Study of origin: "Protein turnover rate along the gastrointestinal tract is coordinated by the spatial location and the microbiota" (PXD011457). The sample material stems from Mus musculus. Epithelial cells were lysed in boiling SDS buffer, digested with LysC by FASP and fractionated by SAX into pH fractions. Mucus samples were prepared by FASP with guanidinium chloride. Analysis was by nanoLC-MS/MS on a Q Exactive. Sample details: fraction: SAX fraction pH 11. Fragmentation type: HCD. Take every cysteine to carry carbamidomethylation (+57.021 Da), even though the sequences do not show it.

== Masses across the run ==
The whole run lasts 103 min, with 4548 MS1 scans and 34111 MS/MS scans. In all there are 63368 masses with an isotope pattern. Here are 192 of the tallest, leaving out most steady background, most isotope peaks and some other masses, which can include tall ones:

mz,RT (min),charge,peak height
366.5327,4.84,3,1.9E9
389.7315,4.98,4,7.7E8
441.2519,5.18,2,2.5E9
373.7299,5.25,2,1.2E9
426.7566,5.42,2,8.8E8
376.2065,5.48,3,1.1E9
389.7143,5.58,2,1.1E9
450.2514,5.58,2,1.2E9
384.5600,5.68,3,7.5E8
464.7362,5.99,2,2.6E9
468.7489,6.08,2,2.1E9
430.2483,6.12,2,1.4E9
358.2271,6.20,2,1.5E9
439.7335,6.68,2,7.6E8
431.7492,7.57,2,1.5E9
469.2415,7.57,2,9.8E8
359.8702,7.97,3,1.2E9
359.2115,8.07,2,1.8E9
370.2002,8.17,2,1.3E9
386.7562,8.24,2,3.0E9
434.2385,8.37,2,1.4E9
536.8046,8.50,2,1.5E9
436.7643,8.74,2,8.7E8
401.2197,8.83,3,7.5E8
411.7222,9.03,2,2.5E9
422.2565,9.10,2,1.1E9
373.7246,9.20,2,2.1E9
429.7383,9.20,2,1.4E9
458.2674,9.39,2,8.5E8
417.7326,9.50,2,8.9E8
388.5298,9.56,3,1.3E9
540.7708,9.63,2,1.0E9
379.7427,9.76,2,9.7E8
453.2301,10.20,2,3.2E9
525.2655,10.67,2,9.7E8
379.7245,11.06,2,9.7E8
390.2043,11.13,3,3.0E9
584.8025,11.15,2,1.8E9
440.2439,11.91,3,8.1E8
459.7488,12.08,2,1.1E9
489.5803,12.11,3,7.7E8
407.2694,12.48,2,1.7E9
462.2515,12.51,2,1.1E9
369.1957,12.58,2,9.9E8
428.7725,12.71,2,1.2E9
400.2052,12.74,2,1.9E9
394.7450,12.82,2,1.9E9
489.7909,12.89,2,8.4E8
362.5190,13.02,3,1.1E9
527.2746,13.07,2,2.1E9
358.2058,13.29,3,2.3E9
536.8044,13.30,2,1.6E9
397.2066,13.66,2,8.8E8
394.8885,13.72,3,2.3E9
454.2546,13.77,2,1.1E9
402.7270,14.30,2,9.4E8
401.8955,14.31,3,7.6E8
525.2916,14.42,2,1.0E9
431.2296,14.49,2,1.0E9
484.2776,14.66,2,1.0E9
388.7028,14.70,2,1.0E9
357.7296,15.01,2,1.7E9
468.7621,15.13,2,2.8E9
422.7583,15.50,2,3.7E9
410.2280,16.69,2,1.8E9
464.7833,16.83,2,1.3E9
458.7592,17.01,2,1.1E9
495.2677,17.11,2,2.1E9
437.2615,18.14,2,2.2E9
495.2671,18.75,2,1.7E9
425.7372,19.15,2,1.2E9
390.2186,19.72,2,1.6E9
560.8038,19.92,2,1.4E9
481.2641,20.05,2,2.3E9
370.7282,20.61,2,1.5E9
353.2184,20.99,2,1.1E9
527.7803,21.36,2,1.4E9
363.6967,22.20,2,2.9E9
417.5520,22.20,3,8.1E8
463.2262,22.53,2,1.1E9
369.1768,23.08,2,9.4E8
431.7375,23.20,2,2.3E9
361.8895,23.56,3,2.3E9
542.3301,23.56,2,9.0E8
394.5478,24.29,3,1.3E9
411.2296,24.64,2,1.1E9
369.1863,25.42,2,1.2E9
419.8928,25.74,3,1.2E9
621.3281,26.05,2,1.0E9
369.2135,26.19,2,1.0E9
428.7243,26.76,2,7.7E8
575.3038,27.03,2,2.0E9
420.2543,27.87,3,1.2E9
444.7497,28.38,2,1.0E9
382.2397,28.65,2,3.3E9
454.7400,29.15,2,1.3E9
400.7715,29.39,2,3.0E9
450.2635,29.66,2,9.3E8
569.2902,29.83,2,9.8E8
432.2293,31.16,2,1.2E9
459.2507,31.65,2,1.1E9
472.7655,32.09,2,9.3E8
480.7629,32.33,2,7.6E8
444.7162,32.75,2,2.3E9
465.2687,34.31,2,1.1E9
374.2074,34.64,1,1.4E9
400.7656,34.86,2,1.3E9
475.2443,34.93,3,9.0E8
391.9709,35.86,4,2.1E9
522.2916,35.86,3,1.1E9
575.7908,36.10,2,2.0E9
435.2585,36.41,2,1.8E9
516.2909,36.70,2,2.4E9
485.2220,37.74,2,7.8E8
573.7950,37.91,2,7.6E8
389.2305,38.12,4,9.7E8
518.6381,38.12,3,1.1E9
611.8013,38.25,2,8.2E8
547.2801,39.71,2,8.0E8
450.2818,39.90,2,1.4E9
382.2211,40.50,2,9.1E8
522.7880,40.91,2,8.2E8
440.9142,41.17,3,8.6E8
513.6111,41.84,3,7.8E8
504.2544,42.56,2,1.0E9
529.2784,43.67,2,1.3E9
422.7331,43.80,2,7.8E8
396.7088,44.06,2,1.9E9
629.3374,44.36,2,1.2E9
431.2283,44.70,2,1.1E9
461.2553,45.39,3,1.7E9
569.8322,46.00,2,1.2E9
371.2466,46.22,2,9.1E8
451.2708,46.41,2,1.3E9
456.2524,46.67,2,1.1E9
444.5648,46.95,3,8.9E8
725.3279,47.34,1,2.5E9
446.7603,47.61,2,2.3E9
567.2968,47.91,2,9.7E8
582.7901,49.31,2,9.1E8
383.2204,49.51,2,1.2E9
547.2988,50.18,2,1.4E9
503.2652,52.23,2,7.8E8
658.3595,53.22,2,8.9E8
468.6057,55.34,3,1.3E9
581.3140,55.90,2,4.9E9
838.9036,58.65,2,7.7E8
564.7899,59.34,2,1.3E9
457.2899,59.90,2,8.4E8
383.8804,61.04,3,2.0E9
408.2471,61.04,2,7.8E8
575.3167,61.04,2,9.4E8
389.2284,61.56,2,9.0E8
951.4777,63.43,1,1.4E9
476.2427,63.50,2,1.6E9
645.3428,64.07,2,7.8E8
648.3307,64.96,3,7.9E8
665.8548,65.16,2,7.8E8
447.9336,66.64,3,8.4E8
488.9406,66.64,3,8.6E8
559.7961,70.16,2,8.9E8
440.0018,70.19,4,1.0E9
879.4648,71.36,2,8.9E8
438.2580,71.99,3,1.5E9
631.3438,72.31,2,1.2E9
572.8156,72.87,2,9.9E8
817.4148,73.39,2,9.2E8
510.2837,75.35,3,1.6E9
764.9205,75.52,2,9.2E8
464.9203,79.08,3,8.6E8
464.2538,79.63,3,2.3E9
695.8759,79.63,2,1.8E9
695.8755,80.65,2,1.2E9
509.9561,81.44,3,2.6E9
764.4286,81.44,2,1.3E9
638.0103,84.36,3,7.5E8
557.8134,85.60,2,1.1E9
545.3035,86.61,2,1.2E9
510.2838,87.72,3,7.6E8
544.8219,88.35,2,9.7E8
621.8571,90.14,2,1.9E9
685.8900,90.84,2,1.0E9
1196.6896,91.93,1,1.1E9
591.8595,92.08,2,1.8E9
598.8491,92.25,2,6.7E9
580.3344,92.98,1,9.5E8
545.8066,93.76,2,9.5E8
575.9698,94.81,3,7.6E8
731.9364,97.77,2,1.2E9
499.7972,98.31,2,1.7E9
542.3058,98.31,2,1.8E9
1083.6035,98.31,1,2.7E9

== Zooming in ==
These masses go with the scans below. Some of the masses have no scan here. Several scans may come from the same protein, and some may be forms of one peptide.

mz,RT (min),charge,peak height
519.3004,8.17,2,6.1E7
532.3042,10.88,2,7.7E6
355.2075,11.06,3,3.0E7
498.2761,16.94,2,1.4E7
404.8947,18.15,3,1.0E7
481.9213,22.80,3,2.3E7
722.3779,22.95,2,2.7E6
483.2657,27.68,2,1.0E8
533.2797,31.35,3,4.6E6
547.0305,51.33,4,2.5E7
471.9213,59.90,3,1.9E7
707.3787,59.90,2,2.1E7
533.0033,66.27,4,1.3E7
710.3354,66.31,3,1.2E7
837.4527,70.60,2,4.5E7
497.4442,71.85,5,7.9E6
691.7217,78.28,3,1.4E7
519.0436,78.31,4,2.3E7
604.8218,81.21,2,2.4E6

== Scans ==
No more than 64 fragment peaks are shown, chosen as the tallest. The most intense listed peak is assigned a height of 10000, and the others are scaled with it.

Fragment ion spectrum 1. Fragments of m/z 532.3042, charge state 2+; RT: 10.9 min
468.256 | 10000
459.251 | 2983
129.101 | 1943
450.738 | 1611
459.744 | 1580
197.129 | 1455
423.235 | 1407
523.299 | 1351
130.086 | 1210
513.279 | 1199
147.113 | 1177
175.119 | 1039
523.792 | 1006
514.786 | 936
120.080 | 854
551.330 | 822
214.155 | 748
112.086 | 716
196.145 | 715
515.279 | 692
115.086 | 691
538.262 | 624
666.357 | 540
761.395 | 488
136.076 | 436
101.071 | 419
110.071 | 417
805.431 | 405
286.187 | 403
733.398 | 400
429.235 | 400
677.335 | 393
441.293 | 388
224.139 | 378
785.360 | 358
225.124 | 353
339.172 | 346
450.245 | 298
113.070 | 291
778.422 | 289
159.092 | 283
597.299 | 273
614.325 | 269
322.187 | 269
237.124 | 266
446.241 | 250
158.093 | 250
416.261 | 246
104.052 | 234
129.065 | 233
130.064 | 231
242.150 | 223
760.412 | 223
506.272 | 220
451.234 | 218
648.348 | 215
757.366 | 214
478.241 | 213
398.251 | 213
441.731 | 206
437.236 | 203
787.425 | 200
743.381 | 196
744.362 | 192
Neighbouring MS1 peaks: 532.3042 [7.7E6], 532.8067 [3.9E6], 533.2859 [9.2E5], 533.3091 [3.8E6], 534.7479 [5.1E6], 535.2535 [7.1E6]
Annotated peaks: a1 = 101.071, imm. R-17 = 112.086, imm. F = 120.080, y1-18 = 129.101, y1-17 = 130.086, y1 = 147.113, a2 = 214.155, b2-18 = 224.139, b2-17 = 225.124, b2 = 242.150, y2-17 = 286.187, b3 = 398.251, b7-18^2+ = 450.245, b7-17^2+ = 450.738, b7^2+ = 459.251, b4 = 513.279, precursor-18^2+ = 523.299, precursor-17^2+ = 523.792, y4 = 551.330, b5-17 = 597.299, b5 = 614.325, y5-18 = 648.348, y5 = 666.357, a6 = 733.398, b6-18 = 743.381, b6-17 = 744.362, b6 = 761.395, y6-17 = 805.431
Candidate peptides:
  QLRDTFRK 0.99
Protein: 15-hydroxyprostaglandin dehydrogenase [NAD(+)] (Hpgd, Q8VCC1)

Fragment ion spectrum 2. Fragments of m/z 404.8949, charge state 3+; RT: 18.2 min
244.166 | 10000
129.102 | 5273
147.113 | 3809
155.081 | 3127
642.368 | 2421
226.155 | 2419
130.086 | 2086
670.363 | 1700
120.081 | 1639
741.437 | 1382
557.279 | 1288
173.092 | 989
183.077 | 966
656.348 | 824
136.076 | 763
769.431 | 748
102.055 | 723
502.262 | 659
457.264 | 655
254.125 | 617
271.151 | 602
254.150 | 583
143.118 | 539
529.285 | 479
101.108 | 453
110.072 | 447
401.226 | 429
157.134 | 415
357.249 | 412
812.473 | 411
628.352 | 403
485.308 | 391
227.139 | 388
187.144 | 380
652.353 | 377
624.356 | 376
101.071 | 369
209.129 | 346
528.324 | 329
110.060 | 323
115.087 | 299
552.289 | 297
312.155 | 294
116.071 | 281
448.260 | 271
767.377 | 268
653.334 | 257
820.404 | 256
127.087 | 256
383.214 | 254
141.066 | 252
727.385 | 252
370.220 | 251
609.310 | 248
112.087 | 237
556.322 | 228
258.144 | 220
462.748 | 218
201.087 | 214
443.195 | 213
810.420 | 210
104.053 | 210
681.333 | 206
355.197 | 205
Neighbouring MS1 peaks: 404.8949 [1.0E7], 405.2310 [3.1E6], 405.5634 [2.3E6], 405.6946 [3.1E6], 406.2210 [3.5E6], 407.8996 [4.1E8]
Annotated peaks: imm. K = 101.108, a1 = 102.055, imm. R-17 = 112.087, y1-18 = 129.102, y1-17 = 130.086, y1 = 147.113, a2 = 173.092, b2-18 = 183.077, b2 = 201.087, y2-18 = 226.155, y2-17 = 227.139, y2 = 244.166, y3 = 357.249, internal-VNR = 370.220, y9-18^2+ = 448.260, y9^2+ = 457.264, y5 = 485.308, b5-18 = 552.289, b6-18 = 609.310, b8-18 = 767.377
Candidate peptides:
  EAVNRGTGAIPK 0.95
Protein: EH domain-binding protein 1-like protein 1 (Ehbp1l1, Q99MS7)

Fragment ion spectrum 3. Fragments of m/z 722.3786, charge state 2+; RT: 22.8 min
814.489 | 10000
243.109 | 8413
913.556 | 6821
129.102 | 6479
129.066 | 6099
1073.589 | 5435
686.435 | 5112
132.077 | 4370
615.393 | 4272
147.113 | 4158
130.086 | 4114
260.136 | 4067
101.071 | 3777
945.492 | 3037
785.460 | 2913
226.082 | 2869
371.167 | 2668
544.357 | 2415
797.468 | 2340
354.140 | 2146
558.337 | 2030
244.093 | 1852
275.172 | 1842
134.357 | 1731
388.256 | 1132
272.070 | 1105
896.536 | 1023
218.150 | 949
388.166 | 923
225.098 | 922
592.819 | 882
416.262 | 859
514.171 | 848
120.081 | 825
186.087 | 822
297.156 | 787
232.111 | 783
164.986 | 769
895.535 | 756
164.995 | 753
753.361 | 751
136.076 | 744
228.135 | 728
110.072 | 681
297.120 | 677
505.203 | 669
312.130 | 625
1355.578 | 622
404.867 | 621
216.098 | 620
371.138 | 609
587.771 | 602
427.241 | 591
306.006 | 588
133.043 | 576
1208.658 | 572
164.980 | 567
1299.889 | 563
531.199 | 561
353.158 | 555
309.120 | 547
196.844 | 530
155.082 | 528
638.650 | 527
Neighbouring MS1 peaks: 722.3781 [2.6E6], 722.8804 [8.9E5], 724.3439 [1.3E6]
Annotated peaks: a2 = 101.071, b2 = 129.066, y1-18 = 129.102, y1-17 = 130.086, imm. C(cam) = 133.043, y1 = 147.113, internal-AN = 186.087, y2 = 218.150, b3-18 = 225.098, b3-17 = 226.082, internal-VQ = 228.135, b3 = 243.109, y3 = 275.172, b4-18 = 353.158, b4-17 = 354.140, b4 = 371.167, internal-QCV = 388.166, y4 = 388.256, internal-QAAR = 427.241, b5-17 = 514.171, b5 = 531.199, y5 = 544.357, y11-17^2+ = 592.819, y6 = 615.393, y7 = 686.435, y8-17 = 797.468, y8 = 814.489, y9-17 = 896.536, y9 = 913.556, y10 = 1073.589
Candidate peptides:
  GANQCVQAARLGAK 0.99
Protein: Ribokinase (Rbks, Q8R1Q9)

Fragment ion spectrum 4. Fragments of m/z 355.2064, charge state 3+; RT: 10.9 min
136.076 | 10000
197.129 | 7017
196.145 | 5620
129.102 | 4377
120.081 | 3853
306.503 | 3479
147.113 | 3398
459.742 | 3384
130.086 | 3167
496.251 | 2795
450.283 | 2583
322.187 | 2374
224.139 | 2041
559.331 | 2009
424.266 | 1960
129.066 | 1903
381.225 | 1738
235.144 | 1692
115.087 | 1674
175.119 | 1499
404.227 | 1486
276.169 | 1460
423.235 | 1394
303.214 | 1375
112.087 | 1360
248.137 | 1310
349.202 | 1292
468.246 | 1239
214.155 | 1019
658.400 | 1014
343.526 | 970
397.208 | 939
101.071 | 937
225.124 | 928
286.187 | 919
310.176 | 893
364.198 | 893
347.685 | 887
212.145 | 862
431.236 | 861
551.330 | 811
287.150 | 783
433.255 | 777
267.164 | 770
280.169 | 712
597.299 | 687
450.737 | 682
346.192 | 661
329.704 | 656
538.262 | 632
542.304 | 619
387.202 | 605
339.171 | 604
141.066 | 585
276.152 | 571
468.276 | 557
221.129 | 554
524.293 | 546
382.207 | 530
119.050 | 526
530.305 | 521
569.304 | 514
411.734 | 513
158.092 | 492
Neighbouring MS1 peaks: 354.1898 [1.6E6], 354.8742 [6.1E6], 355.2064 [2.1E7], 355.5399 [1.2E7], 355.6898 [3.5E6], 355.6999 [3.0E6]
Annotated peaks: a1 = 101.071, imm. R-17 = 112.087, imm. F = 120.081, y1-18 = 129.102, y1-17 = 130.086, y1 = 147.113, a2 = 214.155, b2-18 = 224.139, b2-17 = 225.124, b4-18^2+ = 248.137, y4-18^2+ = 267.164, y4^2+ = 276.169, y2-17 = 286.187, y2 = 303.214, precursor-18^3+ = 349.202, b3-17 = 381.225, y6^2+ = 411.734, y3-17 = 433.255, y3 = 450.283, b7-17^2+ = 450.737, y7^2+ = 468.276, b4-17 = 496.251, y4 = 551.330, b5-17 = 597.299
Candidate peptides:
  QLRDTFRK 0.99
Protein: 15-hydroxyprostaglandin dehydrogenase [NAD(+)] (Hpgd, Q8VCC1)

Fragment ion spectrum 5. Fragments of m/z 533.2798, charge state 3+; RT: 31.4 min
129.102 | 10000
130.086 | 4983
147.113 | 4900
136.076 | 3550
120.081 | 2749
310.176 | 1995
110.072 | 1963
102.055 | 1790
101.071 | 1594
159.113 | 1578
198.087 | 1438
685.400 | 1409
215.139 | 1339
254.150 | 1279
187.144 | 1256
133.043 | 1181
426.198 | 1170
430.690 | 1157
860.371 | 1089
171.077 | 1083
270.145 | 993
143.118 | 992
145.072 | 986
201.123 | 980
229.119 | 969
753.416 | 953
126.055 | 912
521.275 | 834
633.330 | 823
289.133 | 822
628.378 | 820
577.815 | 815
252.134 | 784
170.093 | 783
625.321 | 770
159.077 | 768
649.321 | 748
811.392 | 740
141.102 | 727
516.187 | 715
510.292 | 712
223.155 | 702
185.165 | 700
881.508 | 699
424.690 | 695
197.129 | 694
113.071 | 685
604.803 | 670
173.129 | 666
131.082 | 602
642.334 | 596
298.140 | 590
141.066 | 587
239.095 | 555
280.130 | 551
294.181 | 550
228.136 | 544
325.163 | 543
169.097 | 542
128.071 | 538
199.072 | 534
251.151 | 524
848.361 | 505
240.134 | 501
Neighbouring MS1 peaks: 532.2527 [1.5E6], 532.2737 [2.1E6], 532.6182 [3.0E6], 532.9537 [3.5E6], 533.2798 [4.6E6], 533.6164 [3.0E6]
Annotated peaks: a1 = 101.071, imm. E = 102.055, y1-18 = 129.102, y1-17 = 130.086, imm. C(cam) = 133.043, imm. Y = 136.076, y1 = 147.113, b2-18 = 198.087, b2-17 = 199.072, b3-17 = 298.140, y2 = 310.176, b4-18 = 426.198, y4 = 510.292, y8^2+ = 521.275, y9^2+ = 577.815, y5 = 625.321, y10-18^2+ = 633.330, y10^2+ = 642.334, y6 = 753.416, y7 = 881.508
Candidate peptides:
  QSVELCKKDSLYK 0.99
Protein: Clathrin heavy chain 1 (Cltc, Q68FD5)

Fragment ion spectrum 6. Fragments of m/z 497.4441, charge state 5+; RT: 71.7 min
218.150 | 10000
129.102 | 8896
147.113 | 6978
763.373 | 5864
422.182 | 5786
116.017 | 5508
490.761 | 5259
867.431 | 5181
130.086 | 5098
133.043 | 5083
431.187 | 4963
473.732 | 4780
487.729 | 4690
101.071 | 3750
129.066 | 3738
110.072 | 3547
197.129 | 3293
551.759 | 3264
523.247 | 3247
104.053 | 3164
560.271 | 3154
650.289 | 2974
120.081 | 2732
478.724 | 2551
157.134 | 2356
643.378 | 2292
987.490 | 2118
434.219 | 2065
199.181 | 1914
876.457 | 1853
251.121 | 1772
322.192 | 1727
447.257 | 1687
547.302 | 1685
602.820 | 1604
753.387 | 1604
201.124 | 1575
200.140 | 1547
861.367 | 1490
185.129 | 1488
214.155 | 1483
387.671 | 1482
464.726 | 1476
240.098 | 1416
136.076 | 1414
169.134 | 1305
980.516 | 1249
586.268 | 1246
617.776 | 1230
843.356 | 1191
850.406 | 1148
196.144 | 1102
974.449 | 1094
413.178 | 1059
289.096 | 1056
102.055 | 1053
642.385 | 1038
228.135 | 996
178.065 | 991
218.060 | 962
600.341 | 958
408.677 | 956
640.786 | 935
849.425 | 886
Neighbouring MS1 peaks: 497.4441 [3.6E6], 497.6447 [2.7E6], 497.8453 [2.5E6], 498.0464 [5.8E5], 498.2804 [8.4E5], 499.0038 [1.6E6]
Annotated peaks: imm. Q = 101.071, imm. M = 104.053, imm. H = 110.072, imm. F = 120.081, internal-AG = 129.066, y1-18 = 129.102, y1-17 = 130.086, imm. C(cam) = 133.043, imm. Y = 136.076, y1 = 147.113, internal-LA-28 = 157.134, internal-LA = 185.129, y2-18 = 200.140, y2-17 = 201.124, internal-GC = 218.060, y2 = 218.150, internal-IN = 228.135, a2 = 251.121, internal-CQ = 289.096, b6^2+ = 387.671, b7-18^2+ = 422.182, b7^2+ = 431.187, b8-18^2+ = 478.724, b8^2+ = 487.729, y8^2+ = 490.761, b9^2+ = 523.247, y9^2+ = 547.302, b10^2+ = 551.759, y10-17^2+ = 602.820, y6 = 753.387, b7-18 = 843.356, y7-18 = 849.425, y7-17 = 850.406, b7 = 861.367, y7 = 867.431, b8 = 974.449, y8 = 980.516
Candidate peptides:
  MFDRHSSLAGCQIINYRTDAK 0.99
Protein: Clathrin heavy chain 1 (Cltc, Q68FD5)

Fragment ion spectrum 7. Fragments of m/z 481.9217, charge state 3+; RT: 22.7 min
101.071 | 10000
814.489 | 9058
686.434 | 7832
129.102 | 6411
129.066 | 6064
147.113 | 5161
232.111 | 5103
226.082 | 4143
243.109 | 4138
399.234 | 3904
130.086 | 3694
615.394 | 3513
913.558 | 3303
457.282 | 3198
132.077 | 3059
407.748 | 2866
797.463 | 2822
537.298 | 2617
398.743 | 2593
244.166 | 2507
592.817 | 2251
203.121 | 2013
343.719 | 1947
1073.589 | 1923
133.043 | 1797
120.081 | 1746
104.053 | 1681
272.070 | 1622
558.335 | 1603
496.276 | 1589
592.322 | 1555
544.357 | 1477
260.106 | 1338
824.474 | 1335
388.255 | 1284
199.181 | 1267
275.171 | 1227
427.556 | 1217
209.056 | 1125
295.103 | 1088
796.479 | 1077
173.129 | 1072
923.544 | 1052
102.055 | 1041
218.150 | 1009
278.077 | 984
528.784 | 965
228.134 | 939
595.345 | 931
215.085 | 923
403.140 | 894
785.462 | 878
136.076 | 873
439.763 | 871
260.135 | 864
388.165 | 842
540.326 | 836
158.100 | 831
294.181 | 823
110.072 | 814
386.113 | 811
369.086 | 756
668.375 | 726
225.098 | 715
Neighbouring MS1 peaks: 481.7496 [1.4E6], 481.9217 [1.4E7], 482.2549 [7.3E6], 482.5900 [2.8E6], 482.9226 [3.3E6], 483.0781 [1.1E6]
The same neutral mass as scan 3, at another charge and at about the same time. Shared peaks include that scan's y3, y4, y5, y6, y7, y8, y9 and y10.
Annotated peaks: a2 = 101.071, b2 = 129.066, y1-18 = 129.102, y1-17 = 130.086, imm. C(cam) = 133.043, y1 = 147.113, y2 = 218.150, b3-18 = 225.098, b3-17 = 226.082, internal-VQ = 228.134, internal-CV-28 = 232.111, b3 = 243.109, internal-CV = 260.106, y3 = 275.171, y7^2+ = 343.719, internal-QCV = 388.165, y4 = 388.255, y8-17^2+ = 399.234, internal-NQC = 403.140, y8^2+ = 407.748, y9^2+ = 457.282, y10-17^2+ = 528.784, y10^2+ = 537.298, y5 = 544.357, y11-17^2+ = 592.817, y6 = 615.394, y7 = 686.434, y8-17 = 797.463, y8 = 814.489, y9 = 913.558, y10 = 1073.589
Candidate peptides:
  GANQCVQAARLGAK 0.99
Protein: Ribokinase (Rbks, Q8R1Q9)

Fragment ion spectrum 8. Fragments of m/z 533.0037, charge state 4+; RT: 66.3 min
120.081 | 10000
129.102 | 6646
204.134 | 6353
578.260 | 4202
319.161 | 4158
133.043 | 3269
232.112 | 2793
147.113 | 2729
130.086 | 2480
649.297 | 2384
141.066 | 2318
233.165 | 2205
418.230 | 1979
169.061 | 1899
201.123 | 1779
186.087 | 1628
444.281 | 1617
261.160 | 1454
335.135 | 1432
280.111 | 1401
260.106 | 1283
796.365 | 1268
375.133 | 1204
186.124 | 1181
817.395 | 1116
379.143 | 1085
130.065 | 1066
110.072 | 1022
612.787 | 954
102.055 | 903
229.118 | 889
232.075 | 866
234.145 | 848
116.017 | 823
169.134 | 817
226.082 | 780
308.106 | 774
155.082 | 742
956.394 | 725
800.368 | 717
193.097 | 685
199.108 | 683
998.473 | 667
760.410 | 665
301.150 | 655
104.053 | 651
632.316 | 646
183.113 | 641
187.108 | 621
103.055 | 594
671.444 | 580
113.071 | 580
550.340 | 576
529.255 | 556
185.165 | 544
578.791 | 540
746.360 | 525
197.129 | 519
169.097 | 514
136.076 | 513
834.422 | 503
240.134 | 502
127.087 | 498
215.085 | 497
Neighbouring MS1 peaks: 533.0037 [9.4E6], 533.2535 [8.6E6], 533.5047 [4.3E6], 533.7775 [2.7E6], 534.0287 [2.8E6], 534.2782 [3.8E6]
Annotated peaks: imm. E = 102.055, imm. F = 120.081, y1-18 = 129.102, y1-17 = 130.086, imm. C(cam) = 133.043, y1 = 147.113, b2-17 = 169.061, b2 = 186.087, y2-18 = 186.124, y2-17 = 187.108, internal-EV-28 = 201.123, y2 = 204.134, internal-EV = 229.118, internal-AC = 232.075, internal-VC-28 = 232.112, internal-VC = 260.106, internal-CF-28 = 280.111, y3-18 = 301.150, internal-CF = 308.106, y3 = 319.161, internal-CVD = 375.133, internal-CFA = 379.143, y4 = 418.230, b9-17^2+ = 529.255, y5 = 578.260, b10-17^2+ = 578.791, y6 = 649.297, y7 = 796.365, y13^2+ = 800.368, b7 = 817.395, y8 = 956.394
Candidate peptides:
  ANSTRTWKEVCFACVDGK 0.99
Protein: Clathrin heavy chain 1 (Cltc, Q68FD5)

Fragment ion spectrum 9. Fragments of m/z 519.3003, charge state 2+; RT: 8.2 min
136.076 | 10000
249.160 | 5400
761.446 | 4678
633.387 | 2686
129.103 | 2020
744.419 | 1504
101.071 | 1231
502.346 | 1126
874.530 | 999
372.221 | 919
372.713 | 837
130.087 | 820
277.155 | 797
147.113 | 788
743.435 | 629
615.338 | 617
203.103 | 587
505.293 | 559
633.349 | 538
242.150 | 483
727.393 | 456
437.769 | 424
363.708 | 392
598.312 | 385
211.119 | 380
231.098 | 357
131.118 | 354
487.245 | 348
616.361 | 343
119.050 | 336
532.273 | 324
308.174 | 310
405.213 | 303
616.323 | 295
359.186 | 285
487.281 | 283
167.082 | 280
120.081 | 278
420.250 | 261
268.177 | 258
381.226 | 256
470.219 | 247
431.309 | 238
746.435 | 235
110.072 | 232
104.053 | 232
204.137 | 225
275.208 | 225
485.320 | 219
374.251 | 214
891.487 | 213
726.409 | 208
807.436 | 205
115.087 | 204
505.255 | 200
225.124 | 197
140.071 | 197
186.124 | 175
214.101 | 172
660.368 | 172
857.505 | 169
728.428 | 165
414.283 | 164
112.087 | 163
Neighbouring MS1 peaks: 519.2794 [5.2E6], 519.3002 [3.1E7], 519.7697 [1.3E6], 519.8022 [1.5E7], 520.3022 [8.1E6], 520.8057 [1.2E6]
Annotated peaks: imm. Q = 101.071, imm. M = 104.053, imm. R-17 = 112.087, y1-18 = 129.103, y1-17 = 130.087, imm. Y = 136.076, y1 = 147.113, internal-LQ = 242.150, a2 = 249.160, y2 = 275.208, b2 = 277.155, internal-MAR = 359.186, y6-17^2+ = 372.713, y6^2+ = 381.226, b3 = 405.213, y3-17 = 414.283, y3 = 431.309, y7^2+ = 437.769, y4-17 = 485.320, internal-QMAR = 487.245, internal-MARK = 487.281, y4 = 502.346, y5-17 = 616.361, y5 = 633.387, y6-17 = 744.419, y6 = 761.446, y7-17 = 857.505, y7 = 874.530, b7 = 891.487
Candidate peptides:
  YLQMARKK 0.99
Protein: Clathrin heavy chain 1 (Cltc, Q68FD5)

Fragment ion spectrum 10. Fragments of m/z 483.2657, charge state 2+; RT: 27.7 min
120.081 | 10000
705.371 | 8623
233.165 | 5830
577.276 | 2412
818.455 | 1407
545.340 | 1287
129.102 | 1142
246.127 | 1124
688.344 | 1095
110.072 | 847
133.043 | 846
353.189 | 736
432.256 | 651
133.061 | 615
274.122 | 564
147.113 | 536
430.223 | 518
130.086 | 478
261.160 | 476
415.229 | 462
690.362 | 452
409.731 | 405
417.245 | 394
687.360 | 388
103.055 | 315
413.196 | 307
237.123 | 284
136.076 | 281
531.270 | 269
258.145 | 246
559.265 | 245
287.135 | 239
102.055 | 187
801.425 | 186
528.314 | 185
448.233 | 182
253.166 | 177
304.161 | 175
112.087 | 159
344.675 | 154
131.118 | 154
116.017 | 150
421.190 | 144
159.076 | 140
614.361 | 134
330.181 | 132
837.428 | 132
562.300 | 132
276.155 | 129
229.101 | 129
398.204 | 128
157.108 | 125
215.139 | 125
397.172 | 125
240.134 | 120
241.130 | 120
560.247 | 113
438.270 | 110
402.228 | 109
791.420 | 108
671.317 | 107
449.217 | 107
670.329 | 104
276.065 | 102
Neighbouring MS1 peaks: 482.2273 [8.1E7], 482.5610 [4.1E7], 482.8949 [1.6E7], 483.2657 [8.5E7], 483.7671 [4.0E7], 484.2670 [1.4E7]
Annotated peaks: imm. E = 102.055, imm. R-17 = 112.087, imm. F = 120.081, y1-18 = 129.102, y1-17 = 130.086, imm. C(cam) = 133.043, y1 = 147.113, a2 = 233.165, internal-IC-28 = 246.127, y2-18 = 258.145, b2 = 261.160, internal-IC = 274.122, y2 = 276.155, y5-17^2+ = 344.675, y5^2+ = 353.189, y6^2+ = 409.731, y3-17 = 415.229, b3 = 421.190, internal-CIR = 430.223, y3 = 432.256, y4-17 = 528.314, y4 = 545.340, internal-CIRE = 559.265, y5-18 = 687.360, y5-17 = 688.344, y5 = 705.371, y6-17 = 801.425, y6 = 818.455
Candidate peptides:
  FICIREK 0.99
Protein: Clathrin heavy chain 1 (Cltc, Q68FD5)

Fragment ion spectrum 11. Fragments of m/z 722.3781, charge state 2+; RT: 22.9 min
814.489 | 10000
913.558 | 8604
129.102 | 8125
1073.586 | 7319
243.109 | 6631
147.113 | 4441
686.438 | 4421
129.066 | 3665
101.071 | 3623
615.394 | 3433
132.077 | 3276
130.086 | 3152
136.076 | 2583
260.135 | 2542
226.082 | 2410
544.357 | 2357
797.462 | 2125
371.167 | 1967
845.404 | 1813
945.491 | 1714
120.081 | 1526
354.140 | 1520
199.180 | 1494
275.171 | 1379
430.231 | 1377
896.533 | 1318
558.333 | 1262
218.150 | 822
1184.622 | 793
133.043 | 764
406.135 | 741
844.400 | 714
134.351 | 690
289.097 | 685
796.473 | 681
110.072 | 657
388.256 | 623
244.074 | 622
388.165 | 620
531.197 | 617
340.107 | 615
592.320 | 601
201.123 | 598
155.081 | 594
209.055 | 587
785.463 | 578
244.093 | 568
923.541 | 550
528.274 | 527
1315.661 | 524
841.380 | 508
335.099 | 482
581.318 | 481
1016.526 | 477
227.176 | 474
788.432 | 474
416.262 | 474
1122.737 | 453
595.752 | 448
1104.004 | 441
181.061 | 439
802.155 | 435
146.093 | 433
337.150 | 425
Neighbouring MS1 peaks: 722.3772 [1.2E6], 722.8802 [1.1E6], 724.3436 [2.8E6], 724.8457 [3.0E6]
The same precursor as scan 3 and at about the same time. Recurring here: that scan's y2, y3, y4, y5, y6, y8, y9 and y10.
Annotated peaks: a2 = 101.071, b2 = 129.066, y1-18 = 129.102, y1-17 = 130.086, imm. C(cam) = 133.043, y1 = 147.113, y2-17 = 201.123, y2 = 218.150, b3-17 = 226.082, b3 = 243.109, y3 = 275.171, internal-QC = 289.097, b4-17 = 354.140, b4 = 371.167, internal-QCV = 388.165, y4 = 388.256, b5 = 531.197, y5 = 544.357, y6 = 615.394, y8-17 = 797.462, y8 = 814.489, y9-17 = 896.533, y9 = 913.558, y10 = 1073.586, y11-17 = 1184.622
Candidate peptides:
  GANQCVQAARLGAK 0.99
Protein: Ribokinase (Rbks, Q8R1Q9)

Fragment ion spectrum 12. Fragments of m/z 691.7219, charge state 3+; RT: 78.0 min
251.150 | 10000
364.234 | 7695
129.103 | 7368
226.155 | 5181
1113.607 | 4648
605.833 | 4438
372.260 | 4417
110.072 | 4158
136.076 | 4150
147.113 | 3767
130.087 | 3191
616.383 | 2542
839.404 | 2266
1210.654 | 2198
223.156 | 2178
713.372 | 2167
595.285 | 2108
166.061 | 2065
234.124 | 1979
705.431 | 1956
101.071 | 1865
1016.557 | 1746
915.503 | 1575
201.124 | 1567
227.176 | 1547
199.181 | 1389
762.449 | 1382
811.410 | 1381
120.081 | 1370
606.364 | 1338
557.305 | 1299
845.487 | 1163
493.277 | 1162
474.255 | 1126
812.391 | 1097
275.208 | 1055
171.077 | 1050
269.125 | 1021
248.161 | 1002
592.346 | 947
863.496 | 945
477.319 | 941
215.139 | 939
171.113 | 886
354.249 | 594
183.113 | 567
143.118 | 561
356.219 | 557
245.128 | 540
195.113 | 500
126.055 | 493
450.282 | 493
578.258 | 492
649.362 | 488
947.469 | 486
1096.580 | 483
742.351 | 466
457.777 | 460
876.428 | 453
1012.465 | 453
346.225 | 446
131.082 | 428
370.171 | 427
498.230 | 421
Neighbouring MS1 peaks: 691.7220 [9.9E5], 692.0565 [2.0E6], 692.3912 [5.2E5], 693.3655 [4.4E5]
Annotated peaks: imm. Q = 101.071, imm. H = 110.072, imm. F = 120.081, y1-18 = 129.103, y1-17 = 130.087, y1 = 147.113, internal-PP = 195.113, internal-II-28 = 199.181, a2 = 223.156, internal-PK = 226.155, internal-II = 227.176, internal-PF = 245.128, b2 = 251.150, y2 = 275.208, b3-18 = 346.225, y3-18 = 354.249, internal-IIE = 356.219, b3 = 364.234, internal-PTGN = 370.171, y3 = 372.260, b4 = 477.319, internal-HIIE = 493.277, internal-PTGNQ = 498.230, y10^2+ = 557.305, internal-PPTGNQ = 595.285, y11^2+ = 605.833, b5 = 606.364, y5 = 616.383, b6 = 705.431, b7 = 762.449, b8-18 = 845.487, b8 = 863.496, y8 = 915.503, y9 = 1016.557, y10-17 = 1096.580, y10 = 1113.607, y11 = 1210.654
Candidate peptides:
  LHIIEVGTPPTGNQPFPKK 0.99
Protein: Clathrin heavy chain 1 (Cltc, Q68FD5)

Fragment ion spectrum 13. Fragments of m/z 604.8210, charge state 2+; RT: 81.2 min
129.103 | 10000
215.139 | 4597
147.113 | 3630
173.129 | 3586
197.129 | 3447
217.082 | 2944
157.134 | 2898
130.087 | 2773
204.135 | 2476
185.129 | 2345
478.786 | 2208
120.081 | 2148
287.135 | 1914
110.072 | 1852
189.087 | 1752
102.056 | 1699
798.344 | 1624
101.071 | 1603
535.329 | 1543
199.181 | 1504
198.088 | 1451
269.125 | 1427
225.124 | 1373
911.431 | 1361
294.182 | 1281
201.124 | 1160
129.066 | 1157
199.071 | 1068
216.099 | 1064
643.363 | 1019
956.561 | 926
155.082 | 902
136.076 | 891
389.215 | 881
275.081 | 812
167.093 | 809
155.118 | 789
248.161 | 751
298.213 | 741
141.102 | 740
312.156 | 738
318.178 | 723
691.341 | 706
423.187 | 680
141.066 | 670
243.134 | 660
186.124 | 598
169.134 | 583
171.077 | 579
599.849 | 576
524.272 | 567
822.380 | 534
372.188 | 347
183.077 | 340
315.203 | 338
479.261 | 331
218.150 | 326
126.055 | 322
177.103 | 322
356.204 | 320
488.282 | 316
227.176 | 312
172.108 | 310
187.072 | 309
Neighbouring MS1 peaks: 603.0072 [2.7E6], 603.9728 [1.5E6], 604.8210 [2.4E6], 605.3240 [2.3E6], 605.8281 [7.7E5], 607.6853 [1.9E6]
Annotated peaks: imm. E = 102.056, imm. F = 120.081, y1-18 = 129.103, y1-17 = 130.087, y1 = 147.113, a2 = 157.134, b2 = 185.129, y2 = 294.182, b3 = 298.213, y4 = 524.272, y6 = 798.344, y7 = 911.431
Candidate peptides:
  ALIICNTEFK 0.99
Protein: Caspase-4 (Casp4, P70343)

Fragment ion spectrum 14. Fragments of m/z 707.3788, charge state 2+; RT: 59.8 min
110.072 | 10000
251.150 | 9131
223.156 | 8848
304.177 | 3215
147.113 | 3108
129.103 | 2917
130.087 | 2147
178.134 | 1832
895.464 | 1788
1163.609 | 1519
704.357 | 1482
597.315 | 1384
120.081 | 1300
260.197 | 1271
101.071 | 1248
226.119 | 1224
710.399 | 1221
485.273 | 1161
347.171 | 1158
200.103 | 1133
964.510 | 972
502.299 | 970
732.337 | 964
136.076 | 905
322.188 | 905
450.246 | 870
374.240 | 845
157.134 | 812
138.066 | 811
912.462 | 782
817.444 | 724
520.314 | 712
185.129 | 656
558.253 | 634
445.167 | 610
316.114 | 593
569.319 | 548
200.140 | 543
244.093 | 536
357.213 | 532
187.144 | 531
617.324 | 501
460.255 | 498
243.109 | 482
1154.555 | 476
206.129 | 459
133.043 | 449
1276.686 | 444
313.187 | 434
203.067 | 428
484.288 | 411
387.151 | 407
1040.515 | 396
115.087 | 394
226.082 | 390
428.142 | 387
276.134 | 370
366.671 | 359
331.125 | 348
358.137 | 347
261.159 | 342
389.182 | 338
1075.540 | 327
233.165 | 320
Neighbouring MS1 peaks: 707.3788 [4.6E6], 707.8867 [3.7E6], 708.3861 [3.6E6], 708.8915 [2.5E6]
Annotated peaks: imm. Q = 101.071, imm. H = 110.072, imm. F = 120.081, y1-18 = 129.103, y1-17 = 130.087, y1 = 147.113, internal-LA-28 = 157.134, internal-LA = 185.129, internal-AQ = 200.103, internal-SD = 203.067, a2 = 223.156, internal-FI-28 = 233.165, internal-QN = 243.109, internal-DQ = 244.093, b2 = 251.150, y2 = 260.197, internal-FI = 261.159, internal-QF = 276.134, b3-18 = 304.177, internal-LAQ = 313.187, b3 = 322.188, internal-SDQ = 331.125, internal-AQF = 347.171, y3-17 = 357.213, internal-DQN = 358.137, y3 = 374.240, internal-SDQN = 445.167, b4 = 450.246, internal-LAQF = 460.255, y4-18 = 484.288, y4-17 = 485.273, y4 = 502.299, a5 = 569.319, b5 = 597.315, y5 = 617.324, y6 = 704.357, b6 = 710.399, y7 = 817.444, b8 = 912.462, y8 = 964.510, b9 = 1040.515, y9-17 = 1075.540, b10 = 1154.555, y10 = 1163.609, y11 = 1276.686
Candidate peptides:
  HLAQFISDQNIK 0.99
Protein: 6-phosphofructo-2-kinase/fructose-2,6-bisphosphatase 4 (Pfkfb4, Q6DTY7)

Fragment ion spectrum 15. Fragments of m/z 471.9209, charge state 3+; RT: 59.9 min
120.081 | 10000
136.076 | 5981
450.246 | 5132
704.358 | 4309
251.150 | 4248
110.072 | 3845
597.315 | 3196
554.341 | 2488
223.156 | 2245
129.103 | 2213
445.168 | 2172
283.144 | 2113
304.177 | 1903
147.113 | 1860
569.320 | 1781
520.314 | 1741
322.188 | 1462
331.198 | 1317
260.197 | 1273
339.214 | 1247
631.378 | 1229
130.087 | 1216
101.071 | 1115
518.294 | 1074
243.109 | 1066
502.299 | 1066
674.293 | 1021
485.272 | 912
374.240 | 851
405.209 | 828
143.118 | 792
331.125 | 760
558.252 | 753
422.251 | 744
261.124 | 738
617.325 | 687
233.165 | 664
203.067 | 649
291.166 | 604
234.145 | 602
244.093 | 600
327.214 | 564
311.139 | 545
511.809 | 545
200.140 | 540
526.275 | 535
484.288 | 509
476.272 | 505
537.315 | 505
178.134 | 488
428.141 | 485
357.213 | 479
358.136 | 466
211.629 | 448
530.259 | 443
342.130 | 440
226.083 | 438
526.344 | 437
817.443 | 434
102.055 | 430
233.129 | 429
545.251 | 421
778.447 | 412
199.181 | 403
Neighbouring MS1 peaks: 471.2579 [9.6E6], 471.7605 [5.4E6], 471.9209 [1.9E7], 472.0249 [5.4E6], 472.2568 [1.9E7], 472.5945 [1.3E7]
Same neutral mass as scan 14, at another charge and at about the same time. Shared peaks include scan 14's b5, y1, y2, y3, y4, y5, y6 and y7.
Annotated peaks: imm. Q = 101.071, imm. H = 110.072, imm. F = 120.081, y1-18 = 129.103, y1-17 = 130.087, y1 = 147.113, internal-SD = 203.067, a2 = 223.156, internal-QN = 243.109, internal-DQ = 244.093, b2 = 251.150, y2 = 260.197, b3-18 = 304.177, b3 = 322.188, internal-SDQ = 331.125, y3-17 = 357.213, internal-DQN = 358.136, y3 = 374.240, a4 = 422.251, internal-SDQN = 445.168, b4 = 450.246, y4-18 = 484.288, y4-17 = 485.272, y4 = 502.299, a5 = 569.320, b5 = 597.315, y5 = 617.325, y6 = 704.358, y7 = 817.443
Candidate peptides:
  HLAQFISDQNIK 0.99
Protein: 6-phosphofructo-2-kinase/fructose-2,6-bisphosphatase 4 (Pfkfb4, Q6DTY7)

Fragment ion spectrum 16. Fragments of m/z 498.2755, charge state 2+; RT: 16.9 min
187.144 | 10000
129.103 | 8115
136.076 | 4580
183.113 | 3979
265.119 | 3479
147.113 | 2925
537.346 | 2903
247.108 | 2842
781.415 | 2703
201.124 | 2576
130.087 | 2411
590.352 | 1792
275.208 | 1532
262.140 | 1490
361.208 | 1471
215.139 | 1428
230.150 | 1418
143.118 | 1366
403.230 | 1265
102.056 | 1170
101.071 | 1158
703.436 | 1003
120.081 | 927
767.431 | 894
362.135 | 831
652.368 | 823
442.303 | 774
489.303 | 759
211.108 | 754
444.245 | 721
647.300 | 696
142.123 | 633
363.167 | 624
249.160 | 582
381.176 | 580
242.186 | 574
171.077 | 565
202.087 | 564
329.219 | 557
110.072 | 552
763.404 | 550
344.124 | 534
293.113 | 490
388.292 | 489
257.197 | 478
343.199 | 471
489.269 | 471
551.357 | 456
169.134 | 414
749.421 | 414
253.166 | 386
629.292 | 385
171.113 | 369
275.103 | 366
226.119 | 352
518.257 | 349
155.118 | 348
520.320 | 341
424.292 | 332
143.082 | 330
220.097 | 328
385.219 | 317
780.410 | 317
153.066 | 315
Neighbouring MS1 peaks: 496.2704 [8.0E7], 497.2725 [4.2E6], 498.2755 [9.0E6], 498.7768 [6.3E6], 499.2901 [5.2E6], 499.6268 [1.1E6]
Annotated peaks: a1 = 102.056, y1-18 = 129.103, y1-17 = 130.087, imm. Y = 136.076, y1 = 147.113, y2 = 262.140, a2 = 265.119, b2-18 = 275.103, b2 = 293.113, internal-TKV = 329.219, y3-18 = 343.199, y3 = 361.208, internal-LTKV = 442.303, internal-TKVD = 444.245, precursor-18^2+ = 489.269, y4 = 489.303, y5 = 590.352, y6 = 703.436
Candidate peptides:
  EYLTKVDK 0.99
Protein: Clathrin heavy chain 1 (Cltc, Q68FD5)

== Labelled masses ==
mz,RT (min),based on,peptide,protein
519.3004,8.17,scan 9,YLQMARKK,Cltc
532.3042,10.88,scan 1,QLRDTFRK,Hpgd
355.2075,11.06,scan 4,QLRDTFRK,Hpgd
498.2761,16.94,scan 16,EYLTKVDK,Cltc
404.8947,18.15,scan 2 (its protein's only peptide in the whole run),EAVNRGTGAIPK,Ehbp1l1 (rests on one peptide)
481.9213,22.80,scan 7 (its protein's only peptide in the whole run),GANQCVQAARLGAK,Rbks (rests on one peptide)
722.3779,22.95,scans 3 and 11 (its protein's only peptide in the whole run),GANQCVQAARLGAK,Rbks (rests on one peptide)
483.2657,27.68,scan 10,FICIREK,Cltc
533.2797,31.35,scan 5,QSVELCKKDSLYK,Cltc
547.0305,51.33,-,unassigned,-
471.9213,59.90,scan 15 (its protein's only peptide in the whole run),HLAQFISDQNIK,Pfkfb4 (rests on one peptide)
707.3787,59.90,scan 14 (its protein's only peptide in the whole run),HLAQFISDQNIK,Pfkfb4 (rests on one peptide)
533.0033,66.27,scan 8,ANSTRTWKEVCFACVDGK,Cltc
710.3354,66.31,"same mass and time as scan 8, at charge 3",ANSTRTWKEVCFACVDGK,Cltc
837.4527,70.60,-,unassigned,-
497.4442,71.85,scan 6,MFDRHSSLAGCQIINYRTDAK,Cltc
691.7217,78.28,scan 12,LHIIEVGTPPTGNQPFPKK,Cltc
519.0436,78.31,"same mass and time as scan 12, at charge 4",LHIIEVGTPPTGNQPFPKK,Cltc
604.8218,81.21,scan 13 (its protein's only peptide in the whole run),ALIICNTEFK,Casp4 (rests on one peptide)

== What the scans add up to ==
- Scans 5, 6, 8, 9, 10, 12 and 16: 7 peptides of Clathrin heavy chain 1 (Cltc, Q68FD5). These scans cover residues 37-43, 141-161, 228-246, 1156-1163, 1247-1264, 1523-1535 and 1605-1612 of its 1675 residues.